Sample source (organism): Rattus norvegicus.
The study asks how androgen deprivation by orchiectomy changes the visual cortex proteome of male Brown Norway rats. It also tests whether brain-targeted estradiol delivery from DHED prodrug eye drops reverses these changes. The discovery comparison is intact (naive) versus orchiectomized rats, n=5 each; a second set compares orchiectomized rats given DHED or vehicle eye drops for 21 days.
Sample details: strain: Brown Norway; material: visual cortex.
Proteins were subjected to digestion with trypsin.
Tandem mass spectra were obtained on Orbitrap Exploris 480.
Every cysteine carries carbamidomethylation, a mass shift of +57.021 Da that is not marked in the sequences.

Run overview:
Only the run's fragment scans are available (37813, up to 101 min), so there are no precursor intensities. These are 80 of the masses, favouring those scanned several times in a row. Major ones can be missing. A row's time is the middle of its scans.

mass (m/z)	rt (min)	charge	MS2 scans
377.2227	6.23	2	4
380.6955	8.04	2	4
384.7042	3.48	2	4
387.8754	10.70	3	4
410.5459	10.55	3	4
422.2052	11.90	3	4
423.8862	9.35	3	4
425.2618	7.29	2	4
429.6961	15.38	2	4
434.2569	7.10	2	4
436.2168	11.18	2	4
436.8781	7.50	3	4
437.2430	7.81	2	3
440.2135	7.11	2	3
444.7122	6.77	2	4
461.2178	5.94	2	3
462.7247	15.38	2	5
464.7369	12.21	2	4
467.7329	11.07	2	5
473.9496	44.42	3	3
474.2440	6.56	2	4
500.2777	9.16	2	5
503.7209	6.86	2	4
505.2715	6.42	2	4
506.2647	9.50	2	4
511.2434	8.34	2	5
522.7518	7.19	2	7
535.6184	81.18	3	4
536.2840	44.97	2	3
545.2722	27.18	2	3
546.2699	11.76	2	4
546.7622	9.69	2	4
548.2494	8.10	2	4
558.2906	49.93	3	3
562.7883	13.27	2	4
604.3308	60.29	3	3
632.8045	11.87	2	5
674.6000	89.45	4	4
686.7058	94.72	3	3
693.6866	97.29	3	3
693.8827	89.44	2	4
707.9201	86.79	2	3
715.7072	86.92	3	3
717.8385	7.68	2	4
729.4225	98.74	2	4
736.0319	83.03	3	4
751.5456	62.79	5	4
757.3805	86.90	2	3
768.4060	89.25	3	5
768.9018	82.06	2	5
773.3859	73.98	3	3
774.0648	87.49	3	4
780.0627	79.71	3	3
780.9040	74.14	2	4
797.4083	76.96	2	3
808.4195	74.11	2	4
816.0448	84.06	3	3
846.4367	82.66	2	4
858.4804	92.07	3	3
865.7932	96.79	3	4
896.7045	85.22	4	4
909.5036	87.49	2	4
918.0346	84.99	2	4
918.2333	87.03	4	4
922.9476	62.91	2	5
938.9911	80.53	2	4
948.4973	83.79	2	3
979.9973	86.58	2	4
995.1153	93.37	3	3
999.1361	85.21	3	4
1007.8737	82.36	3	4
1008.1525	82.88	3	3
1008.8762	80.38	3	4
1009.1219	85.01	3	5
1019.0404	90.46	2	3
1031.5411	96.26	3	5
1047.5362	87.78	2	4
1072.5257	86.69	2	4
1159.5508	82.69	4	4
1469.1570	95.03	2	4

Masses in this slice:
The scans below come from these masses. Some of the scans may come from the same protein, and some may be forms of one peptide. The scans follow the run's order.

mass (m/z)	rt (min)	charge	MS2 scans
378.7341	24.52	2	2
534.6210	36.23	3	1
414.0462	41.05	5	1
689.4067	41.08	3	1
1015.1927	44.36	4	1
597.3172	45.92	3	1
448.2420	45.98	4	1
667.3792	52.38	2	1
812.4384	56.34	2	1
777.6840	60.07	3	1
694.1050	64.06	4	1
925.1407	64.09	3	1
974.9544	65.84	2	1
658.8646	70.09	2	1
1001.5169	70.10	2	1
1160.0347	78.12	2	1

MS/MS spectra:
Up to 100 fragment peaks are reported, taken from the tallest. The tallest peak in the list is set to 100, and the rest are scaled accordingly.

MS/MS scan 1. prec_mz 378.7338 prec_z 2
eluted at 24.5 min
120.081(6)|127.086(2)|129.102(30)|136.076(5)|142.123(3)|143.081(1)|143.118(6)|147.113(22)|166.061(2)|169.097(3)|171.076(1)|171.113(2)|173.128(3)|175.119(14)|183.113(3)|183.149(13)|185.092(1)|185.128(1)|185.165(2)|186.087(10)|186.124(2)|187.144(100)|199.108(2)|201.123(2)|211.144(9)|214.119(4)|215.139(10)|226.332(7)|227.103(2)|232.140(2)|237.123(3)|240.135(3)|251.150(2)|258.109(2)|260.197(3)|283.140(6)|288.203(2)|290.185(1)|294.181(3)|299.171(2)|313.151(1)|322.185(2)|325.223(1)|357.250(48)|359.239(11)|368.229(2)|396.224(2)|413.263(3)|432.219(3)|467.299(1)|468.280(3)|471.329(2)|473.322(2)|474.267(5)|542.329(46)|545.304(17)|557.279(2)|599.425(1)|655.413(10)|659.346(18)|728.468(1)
Top hit: TLGQPIK
Assignment confidence: 99%
Protein: Heat shock 70 kDa protein 4 (Hspa4, O88600)
Ions assigned: 147.11 is y1; 260.20 is y2; 357.25 is y3; 542.33 is y5; 655.41 is y6; 215.14 is b2; 129.10 is y1-18; 467.30 is y4-18; 468.28 is y4-17; 187.14 is a2; 143.12 is internal-LG-28; 171.11 is internal-LG; 183.15 is internal-PI-28; 186.09 is internal-GQ; 211.14 is internal-PI; 283.14 is internal-GQP; 299.17 is internal-LGQ; 396.22 is internal-LGQP

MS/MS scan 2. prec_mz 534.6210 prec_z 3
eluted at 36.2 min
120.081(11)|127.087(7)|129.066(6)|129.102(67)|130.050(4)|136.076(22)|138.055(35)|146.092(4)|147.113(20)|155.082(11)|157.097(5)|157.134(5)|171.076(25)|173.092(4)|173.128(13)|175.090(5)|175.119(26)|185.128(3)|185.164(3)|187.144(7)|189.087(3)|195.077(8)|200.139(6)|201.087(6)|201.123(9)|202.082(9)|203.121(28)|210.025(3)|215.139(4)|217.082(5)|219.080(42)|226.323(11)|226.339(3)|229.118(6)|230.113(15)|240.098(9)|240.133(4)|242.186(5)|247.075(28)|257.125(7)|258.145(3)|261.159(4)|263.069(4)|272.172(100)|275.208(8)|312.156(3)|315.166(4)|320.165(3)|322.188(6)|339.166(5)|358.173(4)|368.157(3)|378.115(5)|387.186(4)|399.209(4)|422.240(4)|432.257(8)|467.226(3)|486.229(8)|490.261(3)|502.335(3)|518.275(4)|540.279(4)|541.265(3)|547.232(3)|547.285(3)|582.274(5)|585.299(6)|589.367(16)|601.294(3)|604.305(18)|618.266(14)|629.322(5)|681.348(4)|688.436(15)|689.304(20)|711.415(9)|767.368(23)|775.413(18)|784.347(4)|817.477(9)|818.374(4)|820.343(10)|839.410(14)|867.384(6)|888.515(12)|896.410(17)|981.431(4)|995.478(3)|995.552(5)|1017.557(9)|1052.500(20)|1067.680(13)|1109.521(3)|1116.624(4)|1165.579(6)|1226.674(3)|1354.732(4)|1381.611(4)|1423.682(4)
Top hit: TQQQVEAEVSNIKK
Assignment confidence: 99%
Protein: COP9 (Constitutive photomorphogenic) homolog, subunit 7b (Arabidopsis thaliana) (Predicted), isoform CRA_b (Cops7b, A6JWJ3)
Ions assigned: 147.11 is y1; 275.21 is y2; 502.34 is y4; 589.37 is y5; 688.44 is y6; 817.48 is y7; 888.52 is y8; 1017.56 is y9; 1116.62 is y10; 230.11 is b2; 358.17 is b3; 486.23 is b4; 585.30 is b5; 129.10 is y1-18; 1226.67 is y11-18; 1354.73 is y12-18; 767.37 is b7-18; 896.41 is b8-18; 995.48 is b9-18
Likely co-fragmented peptide: AM(ox)DTLGVEYGDKER, 3+, precursor 533.92. Ions: 175.12 is y1; 219.08 is b2; 432.26 is y3; 547.29 is y4; 604.31 is y5; 1052.50 is y9; 1165.58 is y10

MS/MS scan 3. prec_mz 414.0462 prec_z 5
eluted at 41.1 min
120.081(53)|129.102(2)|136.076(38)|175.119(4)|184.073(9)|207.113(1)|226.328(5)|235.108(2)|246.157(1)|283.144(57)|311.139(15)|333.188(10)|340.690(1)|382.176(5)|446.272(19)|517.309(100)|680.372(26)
Top hit: IKELTNICSPIISKPKPK
Assignment confidence: 60%
Protein: Heat shock 70 kDa protein 4 (Hspa4, O88600), if the peptide is right
Ions assigned: 129.10 is y1-18
Likely co-fragmented peptide: FYALSAR, 2+, precursor 414.22. Ions: 175.12 is y1; 246.16 is y2; 311.14 is b2; 333.19 is y3; 382.18 is b3; 446.27 is y4; 517.31 is y5; 680.37 is y6

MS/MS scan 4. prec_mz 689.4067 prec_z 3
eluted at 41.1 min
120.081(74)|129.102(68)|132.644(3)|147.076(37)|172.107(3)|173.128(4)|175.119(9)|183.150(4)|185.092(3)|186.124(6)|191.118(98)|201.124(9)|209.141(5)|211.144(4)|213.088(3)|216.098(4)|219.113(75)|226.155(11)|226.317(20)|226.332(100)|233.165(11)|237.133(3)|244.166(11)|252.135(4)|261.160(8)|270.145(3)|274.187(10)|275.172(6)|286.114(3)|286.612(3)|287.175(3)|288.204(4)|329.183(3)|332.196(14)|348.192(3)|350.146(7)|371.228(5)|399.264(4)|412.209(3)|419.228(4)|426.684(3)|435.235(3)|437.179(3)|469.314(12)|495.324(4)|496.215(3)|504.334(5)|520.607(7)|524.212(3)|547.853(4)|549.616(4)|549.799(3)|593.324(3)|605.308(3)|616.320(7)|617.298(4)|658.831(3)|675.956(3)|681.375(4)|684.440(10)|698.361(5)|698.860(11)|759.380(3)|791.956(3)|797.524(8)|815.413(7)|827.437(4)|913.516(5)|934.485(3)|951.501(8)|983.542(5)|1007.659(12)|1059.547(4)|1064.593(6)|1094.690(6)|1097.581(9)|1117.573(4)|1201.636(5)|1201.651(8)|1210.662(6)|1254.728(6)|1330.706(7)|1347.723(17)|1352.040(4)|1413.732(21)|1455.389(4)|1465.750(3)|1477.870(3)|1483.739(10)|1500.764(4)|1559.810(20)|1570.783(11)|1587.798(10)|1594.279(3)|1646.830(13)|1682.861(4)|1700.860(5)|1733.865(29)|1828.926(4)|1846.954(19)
Top hit: IKELTNICSPIISKPKPK
Assignment confidence: 90%
Protein: Heat shock 70 kDa protein 4 (Hspa4, O88600)
Ions assigned: 244.17 is y2; 469.31 is y4; 684.44 is y6; 797.52 is y7; 399.26 is y7^2; 1007.66 is y9; 504.33 is y9^2; 1094.69 is y10; 547.85 is y10^2; 1254.73 is y11; 791.96 is y14^2; 371.23 is b3; 1059.55 is b9; 129.10 is y1-18; 226.16 is y2-18; 495.32 is y9-18^2
Likely co-fragmented peptide: AFLSSPDHLNRPINGNGKQ, 3+, precursor 689.02. Ions: 147.08 is y1; 219.11 is b2; 275.17 is y2; 332.20 is b3; 419.23 is b4; 617.30 is y6; 827.44 is y8; 983.54 is y9; 1097.58 is y10; 1210.66 is y11; 1347.72 is y12; 1559.81 is y14; 1646.83 is y15; 1733.87 is b16; 1846.95 is y17

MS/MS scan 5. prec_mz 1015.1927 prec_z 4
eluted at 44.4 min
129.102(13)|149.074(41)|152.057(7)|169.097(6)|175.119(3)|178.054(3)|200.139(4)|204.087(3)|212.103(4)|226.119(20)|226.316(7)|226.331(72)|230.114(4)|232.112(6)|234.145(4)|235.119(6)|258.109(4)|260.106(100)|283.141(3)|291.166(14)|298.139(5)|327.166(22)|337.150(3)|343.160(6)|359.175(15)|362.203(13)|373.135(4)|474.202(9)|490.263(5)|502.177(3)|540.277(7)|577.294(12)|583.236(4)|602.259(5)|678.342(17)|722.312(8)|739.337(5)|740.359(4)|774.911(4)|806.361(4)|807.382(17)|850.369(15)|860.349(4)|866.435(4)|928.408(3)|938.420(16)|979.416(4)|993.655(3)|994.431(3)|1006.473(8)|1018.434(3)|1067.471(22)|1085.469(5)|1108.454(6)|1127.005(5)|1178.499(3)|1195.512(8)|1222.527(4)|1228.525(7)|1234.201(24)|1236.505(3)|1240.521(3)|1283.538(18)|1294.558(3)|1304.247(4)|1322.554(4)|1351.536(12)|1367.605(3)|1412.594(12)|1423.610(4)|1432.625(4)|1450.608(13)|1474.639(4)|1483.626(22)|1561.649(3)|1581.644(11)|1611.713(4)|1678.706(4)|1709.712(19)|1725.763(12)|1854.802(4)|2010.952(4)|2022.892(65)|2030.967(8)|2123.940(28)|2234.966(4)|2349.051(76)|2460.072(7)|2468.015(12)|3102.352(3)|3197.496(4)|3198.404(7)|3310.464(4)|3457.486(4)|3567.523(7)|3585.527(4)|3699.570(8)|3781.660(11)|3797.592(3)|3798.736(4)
Top hit: MQVDQEEPHTEEQQPQTPAENKAESEEMETSQAGSK
Assignment confidence: 99%
Protein: Heat shock 70 kDa protein 4 (Hspa4, O88600)
Ions assigned: 234.15 is y2; 291.17 is y3; 362.20 is y4; 490.26 is y5; 577.29 is y6; 678.34 is y7; 807.38 is y8; 938.42 is y9; 1067.47 is y10; 1283.54 is y12; 1412.59 is y13; 1483.63 is y14; 1611.71 is y15; 806.36 is y15^2; 1725.76 is y16; 1854.80 is y17; 2022.89 is y19; 2123.94 is y20; 2349.05 is y22; 1367.61 is y25^2; 3198.40 is y29; 3699.57 is y33; 260.11 is b2; 359.18 is b3; 474.20 is b4; 602.26 is b5; 860.35 is b7; 1195.51 is b10; 1581.64 is b13; 1709.71 is b14; 1018.43 is b17^2; 129.10 is y1-18; 2234.97 is y21-17; 2460.07 is y23-17; 1294.56 is y24-17^2; 1423.61 is y26-17^2; 3310.46 is y30-17; 3567.52 is y32-17; 3781.66 is y34-17; 3102.35 is b27-18; 232.11 is a2; 169.10 is internal-PA; 200.14 is internal-KA; 212.10 is internal-QT-18; 226.12 is internal-QP; 230.11 is internal-QT; 235.12 is internal-PH; 258.11 is internal-QE; 298.14 is internal-PAE; 327.17 is internal-PQT; 343.16 is internal-QVD; 373.14 is internal-DQE; 502.18 is internal-DQEE; 540.28 is internal-PAENK; 722.31 is internal-PHTEEQ

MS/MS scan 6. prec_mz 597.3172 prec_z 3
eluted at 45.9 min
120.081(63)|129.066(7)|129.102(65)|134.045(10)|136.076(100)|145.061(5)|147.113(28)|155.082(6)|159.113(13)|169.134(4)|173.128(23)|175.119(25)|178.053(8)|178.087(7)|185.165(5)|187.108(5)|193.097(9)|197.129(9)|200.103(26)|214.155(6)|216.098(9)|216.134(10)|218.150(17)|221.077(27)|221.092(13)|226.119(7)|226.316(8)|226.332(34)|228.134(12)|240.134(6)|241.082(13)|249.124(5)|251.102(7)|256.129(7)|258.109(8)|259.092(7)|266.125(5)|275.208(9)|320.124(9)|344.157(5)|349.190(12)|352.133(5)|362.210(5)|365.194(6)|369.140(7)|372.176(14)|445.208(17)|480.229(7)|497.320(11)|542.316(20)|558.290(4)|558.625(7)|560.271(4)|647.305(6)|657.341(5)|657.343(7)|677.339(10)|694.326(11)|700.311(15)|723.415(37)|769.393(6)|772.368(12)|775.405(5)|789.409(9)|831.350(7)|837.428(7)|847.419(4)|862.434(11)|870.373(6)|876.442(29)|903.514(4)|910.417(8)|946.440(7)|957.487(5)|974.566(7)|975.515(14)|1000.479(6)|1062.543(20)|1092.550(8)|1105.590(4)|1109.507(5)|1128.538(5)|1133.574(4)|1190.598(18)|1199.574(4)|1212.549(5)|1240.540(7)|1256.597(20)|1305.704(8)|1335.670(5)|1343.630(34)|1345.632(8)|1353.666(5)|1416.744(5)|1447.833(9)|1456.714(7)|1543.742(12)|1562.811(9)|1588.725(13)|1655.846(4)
Top hit: VQEQLSMAEKELEKK
Assignment confidence: 90%
Protein: Leucine zipper transcription factor-like protein 1 (Lztfl1, Q562C6)
Ions assigned: 147.11 is y1; 275.21 is y2; 903.51 is y7; 1105.59 is y9; 1305.70 is y11; 1562.81 is y13; 228.13 is b2; 129.10 is y1-18; 1416.74 is y12-17; 837.43 is y14-17^2

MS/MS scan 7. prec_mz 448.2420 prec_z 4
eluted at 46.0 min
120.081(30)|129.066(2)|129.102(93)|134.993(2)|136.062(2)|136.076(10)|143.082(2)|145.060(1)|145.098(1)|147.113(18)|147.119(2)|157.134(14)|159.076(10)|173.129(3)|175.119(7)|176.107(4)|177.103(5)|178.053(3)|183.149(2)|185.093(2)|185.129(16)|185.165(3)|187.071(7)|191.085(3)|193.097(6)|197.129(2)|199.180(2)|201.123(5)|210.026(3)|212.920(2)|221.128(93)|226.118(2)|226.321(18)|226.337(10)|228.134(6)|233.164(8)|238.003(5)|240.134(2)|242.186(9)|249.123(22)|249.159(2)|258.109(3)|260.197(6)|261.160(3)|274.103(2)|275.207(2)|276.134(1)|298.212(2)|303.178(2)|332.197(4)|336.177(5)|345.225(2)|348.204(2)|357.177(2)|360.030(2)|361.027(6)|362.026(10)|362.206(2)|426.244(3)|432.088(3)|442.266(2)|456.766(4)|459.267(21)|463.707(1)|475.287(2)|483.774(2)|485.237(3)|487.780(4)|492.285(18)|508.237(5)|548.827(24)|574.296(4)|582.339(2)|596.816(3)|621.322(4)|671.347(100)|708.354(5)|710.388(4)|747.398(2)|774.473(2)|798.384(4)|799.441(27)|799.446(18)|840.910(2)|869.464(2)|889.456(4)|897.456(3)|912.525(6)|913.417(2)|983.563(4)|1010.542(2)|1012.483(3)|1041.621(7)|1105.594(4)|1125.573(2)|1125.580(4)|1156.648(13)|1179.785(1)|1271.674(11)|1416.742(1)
Same neutral mass as scan 6, at another charge and at about the same time. Recurring here: scan 6's b2, y1, y2 and y9.
Top hit: VQEQLSMAEKELEKK
Assignment confidence: 90%
Protein: Leucine zipper transcription factor-like protein 1 (Lztfl1, Q562C6)
Ions assigned: 147.11 is y1; 275.21 is y2; 774.47 is y6; 487.78 is y8^2; 1105.59 is y9; 596.82 is y10^2; 228.13 is b2; 357.18 is b3; 485.24 is b4; 129.10 is y1-18; 1416.74 is y12-17; 798.38 is b7-18

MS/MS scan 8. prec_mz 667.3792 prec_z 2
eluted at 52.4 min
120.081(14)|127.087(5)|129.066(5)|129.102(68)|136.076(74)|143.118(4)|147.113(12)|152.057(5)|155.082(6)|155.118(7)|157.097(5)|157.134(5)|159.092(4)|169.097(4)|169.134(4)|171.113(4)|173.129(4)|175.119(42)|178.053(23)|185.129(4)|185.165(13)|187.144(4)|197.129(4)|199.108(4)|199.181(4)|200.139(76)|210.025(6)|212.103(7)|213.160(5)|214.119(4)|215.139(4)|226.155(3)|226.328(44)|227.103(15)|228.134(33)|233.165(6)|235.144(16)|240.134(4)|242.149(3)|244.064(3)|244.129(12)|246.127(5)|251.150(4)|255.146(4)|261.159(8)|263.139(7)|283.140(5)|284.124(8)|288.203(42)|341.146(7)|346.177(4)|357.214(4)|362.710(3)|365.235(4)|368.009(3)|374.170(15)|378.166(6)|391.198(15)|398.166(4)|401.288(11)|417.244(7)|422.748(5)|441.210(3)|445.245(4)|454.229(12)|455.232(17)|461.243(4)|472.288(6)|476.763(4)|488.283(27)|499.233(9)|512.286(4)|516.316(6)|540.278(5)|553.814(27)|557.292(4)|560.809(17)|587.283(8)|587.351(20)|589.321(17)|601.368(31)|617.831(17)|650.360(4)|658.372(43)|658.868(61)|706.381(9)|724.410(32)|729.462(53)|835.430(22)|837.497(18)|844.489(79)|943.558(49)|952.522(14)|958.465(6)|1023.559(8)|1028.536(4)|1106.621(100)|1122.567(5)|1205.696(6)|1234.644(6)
Top hit: QVYVDKLAELR
Assignment confidence: 99%
Protein: Heat shock 70 kDa protein 4 (Hspa4, O88600)
Ions assigned: 175.12 is y1; 288.20 is y2; 417.24 is y3; 488.28 is y4; 601.37 is y5; 729.46 is y6; 365.24 is y6^2; 844.49 is y7; 422.75 is y7^2; 943.56 is y8; 1106.62 is y9; 553.81 is y9^2; 1205.70 is y10; 228.13 is b2; 391.20 is b3; 374.17 is b3-17; 587.28 is b5-18; 1028.54 is b9-18; 200.14 is a2; 658.37 is precursor-18^2; 658.87 is precursor-17^2; 157.13 is internal-LA-28; 185.13 is internal-LA; 235.14 is internal-VY-28; 244.13 is internal-DK; 263.14 is internal-VY; 357.21 is internal-DKL; 378.17 is internal-YVD; 136.08 is Imm-Y

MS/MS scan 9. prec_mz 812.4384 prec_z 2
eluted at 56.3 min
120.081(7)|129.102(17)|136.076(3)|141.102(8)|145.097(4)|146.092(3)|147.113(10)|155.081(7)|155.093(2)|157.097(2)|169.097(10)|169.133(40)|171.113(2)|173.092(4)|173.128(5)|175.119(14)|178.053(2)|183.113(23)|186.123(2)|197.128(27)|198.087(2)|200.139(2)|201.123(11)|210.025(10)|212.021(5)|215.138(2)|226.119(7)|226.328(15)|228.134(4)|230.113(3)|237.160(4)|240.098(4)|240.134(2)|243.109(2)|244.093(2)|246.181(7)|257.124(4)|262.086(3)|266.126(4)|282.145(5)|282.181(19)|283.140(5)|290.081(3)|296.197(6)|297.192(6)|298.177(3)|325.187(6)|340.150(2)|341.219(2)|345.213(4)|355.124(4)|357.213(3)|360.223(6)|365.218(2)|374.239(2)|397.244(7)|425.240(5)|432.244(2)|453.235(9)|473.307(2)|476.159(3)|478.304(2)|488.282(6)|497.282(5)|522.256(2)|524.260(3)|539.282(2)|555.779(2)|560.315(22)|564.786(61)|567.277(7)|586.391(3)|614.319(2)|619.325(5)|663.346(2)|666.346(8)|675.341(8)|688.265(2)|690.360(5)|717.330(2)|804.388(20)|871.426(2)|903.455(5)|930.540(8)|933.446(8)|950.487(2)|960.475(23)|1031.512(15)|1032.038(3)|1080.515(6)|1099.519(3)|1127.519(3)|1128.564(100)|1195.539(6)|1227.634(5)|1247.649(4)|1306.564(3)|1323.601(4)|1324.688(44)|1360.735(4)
Top hit: VTVPVPAGVEDGQTVR
Assignment confidence: 99%
Protein: DnaJ homolog subfamily A member 3, mitochondrial (Dnaja3, A6K4R9)
Ions assigned: 175.12 is y1; 560.32 is y5; 675.34 is y6; 804.39 is y7; 903.46 is y8; 960.48 is y9; 1031.51 is y10; 1128.56 is y11; 564.79 is y11^2; 1227.63 is y12; 614.32 is y12^2; 1324.69 is y13; 201.12 is b2; 397.24 is b4; 555.78 is y11-18^2; 183.11 is b2-18; 282.18 is b3-18; 478.30 is b5-18; 173.13 is a2; 129.10 is internal-GV-28; 141.10 is internal-PA-28; 157.10 is internal-GV; 169.10 is internal-PA; 169.13 is internal-VP-28; 197.13 is internal-VP; 226.12 is internal-PAG; 228.13 is internal-AGV; 230.11 is internal-QT; 296.20 is internal-VPV; 298.18 is internal-TVP; 325.19 is internal-VPAG; 365.22 is internal-PVPA

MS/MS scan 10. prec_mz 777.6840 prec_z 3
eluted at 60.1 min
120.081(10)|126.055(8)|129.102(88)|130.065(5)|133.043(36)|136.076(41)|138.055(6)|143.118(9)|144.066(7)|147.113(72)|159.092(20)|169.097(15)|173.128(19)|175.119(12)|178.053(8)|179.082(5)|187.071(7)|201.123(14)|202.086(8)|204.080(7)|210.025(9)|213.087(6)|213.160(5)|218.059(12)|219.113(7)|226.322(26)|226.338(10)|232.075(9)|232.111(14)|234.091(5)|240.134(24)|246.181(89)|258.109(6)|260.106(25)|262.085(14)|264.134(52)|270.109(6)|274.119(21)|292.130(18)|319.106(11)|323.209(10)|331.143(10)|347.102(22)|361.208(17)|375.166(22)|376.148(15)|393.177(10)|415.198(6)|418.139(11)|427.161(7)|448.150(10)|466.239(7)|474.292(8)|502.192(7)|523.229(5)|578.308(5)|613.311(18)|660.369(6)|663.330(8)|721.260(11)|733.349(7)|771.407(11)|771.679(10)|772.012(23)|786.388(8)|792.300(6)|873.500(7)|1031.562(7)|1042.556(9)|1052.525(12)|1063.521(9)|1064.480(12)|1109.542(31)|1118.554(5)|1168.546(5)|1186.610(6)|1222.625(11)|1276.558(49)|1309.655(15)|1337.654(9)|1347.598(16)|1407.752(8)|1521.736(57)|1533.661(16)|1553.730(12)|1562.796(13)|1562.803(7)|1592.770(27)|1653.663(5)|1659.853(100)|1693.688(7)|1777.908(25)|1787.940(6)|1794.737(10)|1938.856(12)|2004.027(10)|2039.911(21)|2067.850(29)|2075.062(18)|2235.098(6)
Top hit: QYTCGEAPDYDRSQWLDVK
Assignment confidence: 99%
Protein: Glutathione S-transferase Mu 5 (Gstm5, Q9Z1B2)
Ions assigned: 147.11 is y1; 246.18 is y2; 361.21 is y3; 474.29 is y4; 660.37 is y5; 1031.56 is y8; 1309.66 is y10; 1521.74 is y12; 1592.77 is y13; 1938.86 is y16; 2039.91 is y17; 292.13 is b2; 393.18 is b3; 129.10 is y1-18; 771.41 is y6-17; 274.12 is b2-18; 375.17 is b3-18; 376.15 is b3-17; 721.26 is b6-18; 792.30 is b7-18; 1653.66 is b14-18; 2067.85 is b17-18; 264.13 is a2; 771.68 is precursor-18^3; 772.01 is precursor-17^3; 258.11 is internal-GEA; 319.11 is internal-TCG; 347.10 is internal-CGE; 415.20 is internal-WLD; 418.14 is internal-CGEA; 448.15 is internal-TCGE; 133.04 is Imm-C(cam); 136.08 is Imm-Y; 159.09 is Imm-W

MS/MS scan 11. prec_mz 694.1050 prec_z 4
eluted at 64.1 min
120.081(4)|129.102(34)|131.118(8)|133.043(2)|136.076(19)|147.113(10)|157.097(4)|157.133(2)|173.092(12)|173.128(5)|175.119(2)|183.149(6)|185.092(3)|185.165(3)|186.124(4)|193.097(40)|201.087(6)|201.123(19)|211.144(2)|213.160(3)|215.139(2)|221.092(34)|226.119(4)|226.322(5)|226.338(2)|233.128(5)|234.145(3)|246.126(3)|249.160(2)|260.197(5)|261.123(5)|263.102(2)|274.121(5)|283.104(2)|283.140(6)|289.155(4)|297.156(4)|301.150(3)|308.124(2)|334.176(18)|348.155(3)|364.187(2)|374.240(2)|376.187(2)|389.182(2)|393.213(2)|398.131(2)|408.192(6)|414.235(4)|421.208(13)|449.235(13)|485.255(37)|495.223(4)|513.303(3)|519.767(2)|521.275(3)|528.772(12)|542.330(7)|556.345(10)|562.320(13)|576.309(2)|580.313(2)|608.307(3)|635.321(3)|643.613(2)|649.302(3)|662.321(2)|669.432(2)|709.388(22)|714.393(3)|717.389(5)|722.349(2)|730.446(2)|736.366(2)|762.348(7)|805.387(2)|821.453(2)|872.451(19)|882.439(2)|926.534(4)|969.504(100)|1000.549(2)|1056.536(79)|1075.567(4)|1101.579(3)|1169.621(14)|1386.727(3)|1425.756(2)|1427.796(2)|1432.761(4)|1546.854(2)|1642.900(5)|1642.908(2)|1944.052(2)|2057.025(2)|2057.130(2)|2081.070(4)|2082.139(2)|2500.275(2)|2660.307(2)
Top hit: LCYNSNHESLKPQYLEQLPAQLK
Assignment confidence: 90%
Protein: Glutathione S-transferase Mu 5 (Gstm5, Q9Z1B2)
Ions assigned: 147.11 is y1; 260.20 is y2; 556.35 is y5; 669.43 is y6; 926.53 is y8; 1427.80 is y12; 714.39 is y12^2; 2500.28 is y21; 2660.31 is y22; 274.12 is b2; 722.35 is b12^2; 129.10 is y1-18; 246.13 is a2; 133.04 is Imm-C(cam); 136.08 is Imm-Y

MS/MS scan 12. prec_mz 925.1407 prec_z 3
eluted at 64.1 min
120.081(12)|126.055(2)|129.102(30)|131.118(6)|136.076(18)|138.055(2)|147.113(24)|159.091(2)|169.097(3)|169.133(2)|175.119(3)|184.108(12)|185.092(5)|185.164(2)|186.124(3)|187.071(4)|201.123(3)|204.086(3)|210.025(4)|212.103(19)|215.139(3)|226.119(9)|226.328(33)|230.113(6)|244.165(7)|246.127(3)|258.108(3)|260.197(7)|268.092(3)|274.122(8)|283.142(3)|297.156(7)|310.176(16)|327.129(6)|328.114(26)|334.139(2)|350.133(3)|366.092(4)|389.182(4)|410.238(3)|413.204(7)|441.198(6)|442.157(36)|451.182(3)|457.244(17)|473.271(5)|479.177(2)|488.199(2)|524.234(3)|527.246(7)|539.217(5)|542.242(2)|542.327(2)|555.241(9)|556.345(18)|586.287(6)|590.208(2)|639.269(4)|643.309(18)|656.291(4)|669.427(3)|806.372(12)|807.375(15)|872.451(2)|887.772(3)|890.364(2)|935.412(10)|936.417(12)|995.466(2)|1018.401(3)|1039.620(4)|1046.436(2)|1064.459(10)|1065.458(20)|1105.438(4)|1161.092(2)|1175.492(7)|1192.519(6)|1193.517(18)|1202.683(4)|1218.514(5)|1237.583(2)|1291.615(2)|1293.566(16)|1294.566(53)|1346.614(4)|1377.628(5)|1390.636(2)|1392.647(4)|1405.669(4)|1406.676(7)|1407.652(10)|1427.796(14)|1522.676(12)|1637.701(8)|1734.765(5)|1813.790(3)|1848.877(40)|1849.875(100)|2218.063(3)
Same neutral mass as scan 11, at another charge and at about the same time. Recurring here: scan 11's b2, y1, y2, y5, y6 and y12.
Top hit: LCYNSNHESLKPQYLEQLPAQLK
Assignment confidence: 90%
Protein: Glutathione S-transferase Mu 5 (Gstm5, Q9Z1B2)
Ions assigned: 147.11 is y1; 260.20 is y2; 556.35 is y5; 669.43 is y6; 1039.62 is y9; 1202.68 is y10; 1427.80 is y12; 274.12 is b2; 1018.40 is b8; 1105.44 is b9; 1218.51 is b10; 1346.61 is b11; 1734.77 is b14; 2218.06 is b18; 129.10 is y1-18; 246.13 is a2; 136.08 is Imm-Y
Likely co-fragmented peptide: NPDDITQEEYGEFYK, 2+, precursor 924.40. Ions: 212.10 is b2; 310.18 is y2; 327.13 is b3; 442.16 is b4; 457.24 is y3; 555.24 is b5; 586.29 is y4; 643.31 is y5; 656.29 is b6; 806.37 is y6; 935.41 is y7; 1064.46 is y8; 1192.52 is y9; 1293.57 is y10

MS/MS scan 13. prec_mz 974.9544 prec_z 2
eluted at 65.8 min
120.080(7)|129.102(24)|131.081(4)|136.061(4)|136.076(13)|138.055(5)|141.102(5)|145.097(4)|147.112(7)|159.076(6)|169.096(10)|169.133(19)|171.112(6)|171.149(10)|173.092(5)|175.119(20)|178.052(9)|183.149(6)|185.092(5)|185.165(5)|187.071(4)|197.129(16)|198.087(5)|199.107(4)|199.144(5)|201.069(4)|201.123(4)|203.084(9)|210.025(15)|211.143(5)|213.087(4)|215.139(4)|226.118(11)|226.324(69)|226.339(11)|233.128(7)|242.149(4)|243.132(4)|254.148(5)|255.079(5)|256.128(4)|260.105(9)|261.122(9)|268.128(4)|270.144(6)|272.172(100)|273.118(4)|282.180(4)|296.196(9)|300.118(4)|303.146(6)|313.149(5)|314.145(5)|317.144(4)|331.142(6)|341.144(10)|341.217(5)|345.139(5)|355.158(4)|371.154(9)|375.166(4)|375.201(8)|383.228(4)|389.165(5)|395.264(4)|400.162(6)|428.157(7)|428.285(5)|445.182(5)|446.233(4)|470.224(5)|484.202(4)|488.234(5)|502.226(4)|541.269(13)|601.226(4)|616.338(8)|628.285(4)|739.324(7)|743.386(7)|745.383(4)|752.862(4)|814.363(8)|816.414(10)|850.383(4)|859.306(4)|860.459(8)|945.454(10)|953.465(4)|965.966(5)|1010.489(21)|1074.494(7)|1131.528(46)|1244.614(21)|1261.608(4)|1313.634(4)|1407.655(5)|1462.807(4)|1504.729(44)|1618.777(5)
Top hit: MAGANPYLGEEAEGLAAER
Assignment confidence: 99%
Protein: T-box brain transcription factor 1 (Tbr1, D4A6N8)
Ions assigned: 175.12 is y1; 375.20 is y3; 446.23 is y4; 616.34 is y6; 745.38 is y7; 816.41 is y8; 945.45 is y9; 1074.49 is y10; 1131.53 is y11; 1244.61 is y12; 1407.66 is y13; 1504.73 is y14; 752.86 is y14^2; 1618.78 is y15; 203.08 is b2; 260.11 is b3; 331.14 is b4; 445.18 is b5; 428.16 is b5-17; 303.15 is a4; 965.97 is precursor-18^2; 242.15 is internal-GLA; 314.15 is internal-AGAN; 375.17 is internal-NPY; 136.08 is Imm-Y

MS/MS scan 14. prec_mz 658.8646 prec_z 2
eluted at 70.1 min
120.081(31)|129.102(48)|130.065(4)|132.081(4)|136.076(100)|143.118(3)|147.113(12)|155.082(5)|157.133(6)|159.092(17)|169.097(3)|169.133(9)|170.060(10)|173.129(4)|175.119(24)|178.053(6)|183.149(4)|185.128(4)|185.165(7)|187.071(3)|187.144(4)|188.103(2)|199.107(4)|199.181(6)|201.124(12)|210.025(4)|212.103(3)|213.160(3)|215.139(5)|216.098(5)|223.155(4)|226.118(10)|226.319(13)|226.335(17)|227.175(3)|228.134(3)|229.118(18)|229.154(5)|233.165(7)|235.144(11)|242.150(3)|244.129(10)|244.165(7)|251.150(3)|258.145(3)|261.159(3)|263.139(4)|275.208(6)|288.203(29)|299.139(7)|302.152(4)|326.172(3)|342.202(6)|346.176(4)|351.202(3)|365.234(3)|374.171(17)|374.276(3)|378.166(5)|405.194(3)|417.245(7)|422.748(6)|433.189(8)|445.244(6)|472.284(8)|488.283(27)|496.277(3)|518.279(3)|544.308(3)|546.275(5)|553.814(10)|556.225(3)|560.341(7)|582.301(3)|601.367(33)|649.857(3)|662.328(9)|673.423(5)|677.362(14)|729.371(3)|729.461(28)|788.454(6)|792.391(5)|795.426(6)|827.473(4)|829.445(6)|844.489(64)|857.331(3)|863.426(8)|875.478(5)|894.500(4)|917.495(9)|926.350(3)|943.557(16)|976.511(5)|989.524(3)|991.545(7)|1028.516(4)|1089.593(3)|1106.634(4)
Against scan 8, the neutral mass is about 17.03 Da lighter. Shared peaks include scan 8's y4, y5, y6, y6^2, y7, y7^2, y8 and y9^2. Moved by the same mass: that scan's b3 to 374.17.
Top hit: (pyro)-QVYVDKLAELR
Assignment confidence: 99%
Protein: Heat shock 70 kDa protein 4 (Hspa4, O88600)
Ions assigned: 175.12 is y1; 288.20 is y2; 417.25 is y3; 488.28 is y4; 601.37 is y5; 729.46 is y6; 365.23 is y6^2; 844.49 is y7; 422.75 is y7^2; 943.56 is y8; 472.28 is y8^2; 553.81 is y9^2; 374.17 is b3; 829.45 is b7; 1089.59 is y9-17; 346.18 is a3; 649.86 is precursor-18^2; 157.13 is internal-LA-28; 185.13 is internal-LA; 235.14 is internal-VY-28; 244.13 is internal-DK; 263.14 is internal-VY; 378.17 is internal-YVD; 136.08 is Imm-Y
Likely co-fragmented peptide: WPEVDDDSIEDLGEVKK, 3+, precursor 658.65. Ions: 147.11 is y1; 275.21 is y2; 374.28 is y3; 560.34 is y5; 673.42 is y6; 788.45 is y7; 857.33 is b7; 917.50 is y8

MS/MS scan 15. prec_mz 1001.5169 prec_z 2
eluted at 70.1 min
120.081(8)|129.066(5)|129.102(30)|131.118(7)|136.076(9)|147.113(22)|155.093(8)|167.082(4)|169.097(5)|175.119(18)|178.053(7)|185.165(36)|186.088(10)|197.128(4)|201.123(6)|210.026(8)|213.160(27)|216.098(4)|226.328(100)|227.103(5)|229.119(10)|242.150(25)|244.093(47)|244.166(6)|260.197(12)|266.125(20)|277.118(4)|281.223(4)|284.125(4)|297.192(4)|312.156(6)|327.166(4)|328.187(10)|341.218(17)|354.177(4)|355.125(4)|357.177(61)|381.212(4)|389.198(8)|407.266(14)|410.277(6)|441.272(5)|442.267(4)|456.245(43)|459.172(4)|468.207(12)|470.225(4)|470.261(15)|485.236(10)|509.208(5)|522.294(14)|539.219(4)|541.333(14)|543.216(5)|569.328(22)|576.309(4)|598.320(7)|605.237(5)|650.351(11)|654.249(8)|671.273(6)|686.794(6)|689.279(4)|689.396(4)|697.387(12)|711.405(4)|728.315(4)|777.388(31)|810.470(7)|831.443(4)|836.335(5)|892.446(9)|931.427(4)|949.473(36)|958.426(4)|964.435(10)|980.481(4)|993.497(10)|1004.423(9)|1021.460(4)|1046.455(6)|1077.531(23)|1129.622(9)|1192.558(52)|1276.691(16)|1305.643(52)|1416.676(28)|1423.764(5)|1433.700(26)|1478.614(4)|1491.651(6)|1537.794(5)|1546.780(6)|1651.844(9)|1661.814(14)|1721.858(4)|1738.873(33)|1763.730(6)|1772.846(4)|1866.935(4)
Top hit: VLQDLQLDQGNQQDFIK
Assignment confidence: 99%
Protein: Leucine zipper transcription factor-like protein 1 (Lztfl1, Q562C6)
Ions assigned: 147.11 is y1; 260.20 is y2; 407.27 is y3; 522.29 is y4; 650.35 is y5; 892.45 is y7; 949.47 is y8; 1077.53 is y9; 1192.56 is y10; 1305.64 is y11; 1433.70 is y12; 1546.78 is y13; 1661.81 is y14; 213.16 is b2; 341.22 is b3; 456.25 is b4; 569.33 is b5; 697.39 is b6; 810.47 is b7; 129.10 is y1-18; 1416.68 is y12-17; 1772.85 is y15-17; 185.17 is a2; 541.33 is a5; 357.18 is internal-LQD; 470.26 is internal-LQDL; 485.24 is internal-QDLQ; 120.08 is Imm-F
Likely co-fragmented peptide: HQSGGNFFEPTLLSNVTR, 2+, precursor 1002.50. Ions: 175.12 is y1; 266.13 is b2; 576.31 is y5; 689.40 is y6; 728.32 is b7; 1004.42 is b9; 1129.62 is y10; 1276.69 is y11; 1423.76 is y12; 1537.79 is y13; 1651.84 is y15; 1738.87 is y16; 1866.94 is y17

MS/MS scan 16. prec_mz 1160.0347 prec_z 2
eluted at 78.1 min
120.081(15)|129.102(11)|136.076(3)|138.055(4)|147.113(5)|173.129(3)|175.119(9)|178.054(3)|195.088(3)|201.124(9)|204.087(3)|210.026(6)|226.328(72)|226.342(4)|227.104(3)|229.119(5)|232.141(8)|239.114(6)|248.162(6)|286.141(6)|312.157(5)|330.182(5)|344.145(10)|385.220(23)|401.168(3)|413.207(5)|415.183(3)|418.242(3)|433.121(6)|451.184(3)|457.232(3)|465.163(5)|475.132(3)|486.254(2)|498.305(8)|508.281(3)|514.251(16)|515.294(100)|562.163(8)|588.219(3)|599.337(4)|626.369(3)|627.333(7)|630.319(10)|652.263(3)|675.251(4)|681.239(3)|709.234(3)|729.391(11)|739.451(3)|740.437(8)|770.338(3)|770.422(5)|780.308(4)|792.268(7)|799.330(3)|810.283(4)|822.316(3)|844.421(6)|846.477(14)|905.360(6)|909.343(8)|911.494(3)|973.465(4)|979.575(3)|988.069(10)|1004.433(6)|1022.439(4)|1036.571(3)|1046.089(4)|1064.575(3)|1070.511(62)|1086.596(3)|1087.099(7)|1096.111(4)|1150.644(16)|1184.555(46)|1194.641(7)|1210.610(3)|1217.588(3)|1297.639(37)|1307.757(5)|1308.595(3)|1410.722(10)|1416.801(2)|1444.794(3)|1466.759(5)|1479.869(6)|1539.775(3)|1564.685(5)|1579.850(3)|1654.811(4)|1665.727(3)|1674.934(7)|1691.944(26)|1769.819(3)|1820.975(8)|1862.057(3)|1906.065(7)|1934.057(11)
Top hit: VTFSDDDEIINPEDVDPSVGR
Assignment confidence: 99%
Protein: Nuclear inhibitor of protein phosphatase 1 (Ppp1r8, A0A0G2JWS4)
Ions assigned: 175.12 is y1; 232.14 is y2; 418.24 is y4; 515.29 is y5; 630.32 is y6; 729.39 is y7; 844.42 is y8; 973.47 is y9; 1070.51 is y10; 1184.56 is y11; 1297.64 is y12; 1410.72 is y13; 1539.78 is y14; 1654.81 is y15; 1769.82 is y16; 201.12 is b2; 780.31 is b7; 909.34 is b8; 1022.44 is b9; 330.18 is b3-18; 1004.43 is b9-18; 173.13 is a2; 227.10 is internal-PE; 312.16 is internal-VDP; 344.15 is internal-EDV; 433.12 is internal-SDDD; 451.18 is internal-TFSD; 465.16 is internal-FSDD; 475.13 is internal-DDDE; 120.08 is Imm-F

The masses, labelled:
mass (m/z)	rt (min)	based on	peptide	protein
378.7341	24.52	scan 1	TLGQPIK	Hspa4
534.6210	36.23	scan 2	TQQQVEAEVSNIKK	Cops7b
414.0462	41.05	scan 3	IKELTNICSPIISKPKPK (uncertain)	Hspa4, if the peptide is right
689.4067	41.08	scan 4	IKELTNICSPIISKPKPK	Hspa4
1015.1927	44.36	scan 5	MQVDQEEPHTEEQQPQTPAENKAESEEMETSQAGSK	Hspa4
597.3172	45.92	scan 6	VQEQLSMAEKELEKK	Lztfl1
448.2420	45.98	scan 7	VQEQLSMAEKELEKK	Lztfl1
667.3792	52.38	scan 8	QVYVDKLAELR	Hspa4
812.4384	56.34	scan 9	VTVPVPAGVEDGQTVR	Dnaja3
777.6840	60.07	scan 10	QYTCGEAPDYDRSQWLDVK	Gstm5
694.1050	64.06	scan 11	LCYNSNHESLKPQYLEQLPAQLK	Gstm5
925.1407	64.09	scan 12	LCYNSNHESLKPQYLEQLPAQLK	Gstm5
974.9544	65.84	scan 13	MAGANPYLGEEAEGLAAER	Tbr1
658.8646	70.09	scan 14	(pyro)-QVYVDKLAELR	Hspa4
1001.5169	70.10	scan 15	VLQDLQLDQGNQQDFIK	Lztfl1
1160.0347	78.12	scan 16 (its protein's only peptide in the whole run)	VTFSDDDEIINPEDVDPSVGR	Ppp1r8 (rests on one peptide)

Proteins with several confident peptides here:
- Scans 1, 4, 5, 8 and 14: 4 peptides of Heat shock 70 kDa protein 4 (Hspa4, O88600). These scans cover residues 522-557, 669-686 and 772-789 of its 840 residues. Scan 3 may belong here too.
- Scans 6, 7 and 15: 2 peptides of Leucine zipper transcription factor-like protein 1 (Lztfl1, Q562C6). These scans cover residues 188-204 and 250-264 of its 299 residues.
- Scans 10, 11 and 12: 2 peptides of Glutathione S-transferase Mu 5 (Gstm5, Q9Z1B2). These scans cover residues 36-54 and 118-140 of its 225 residues.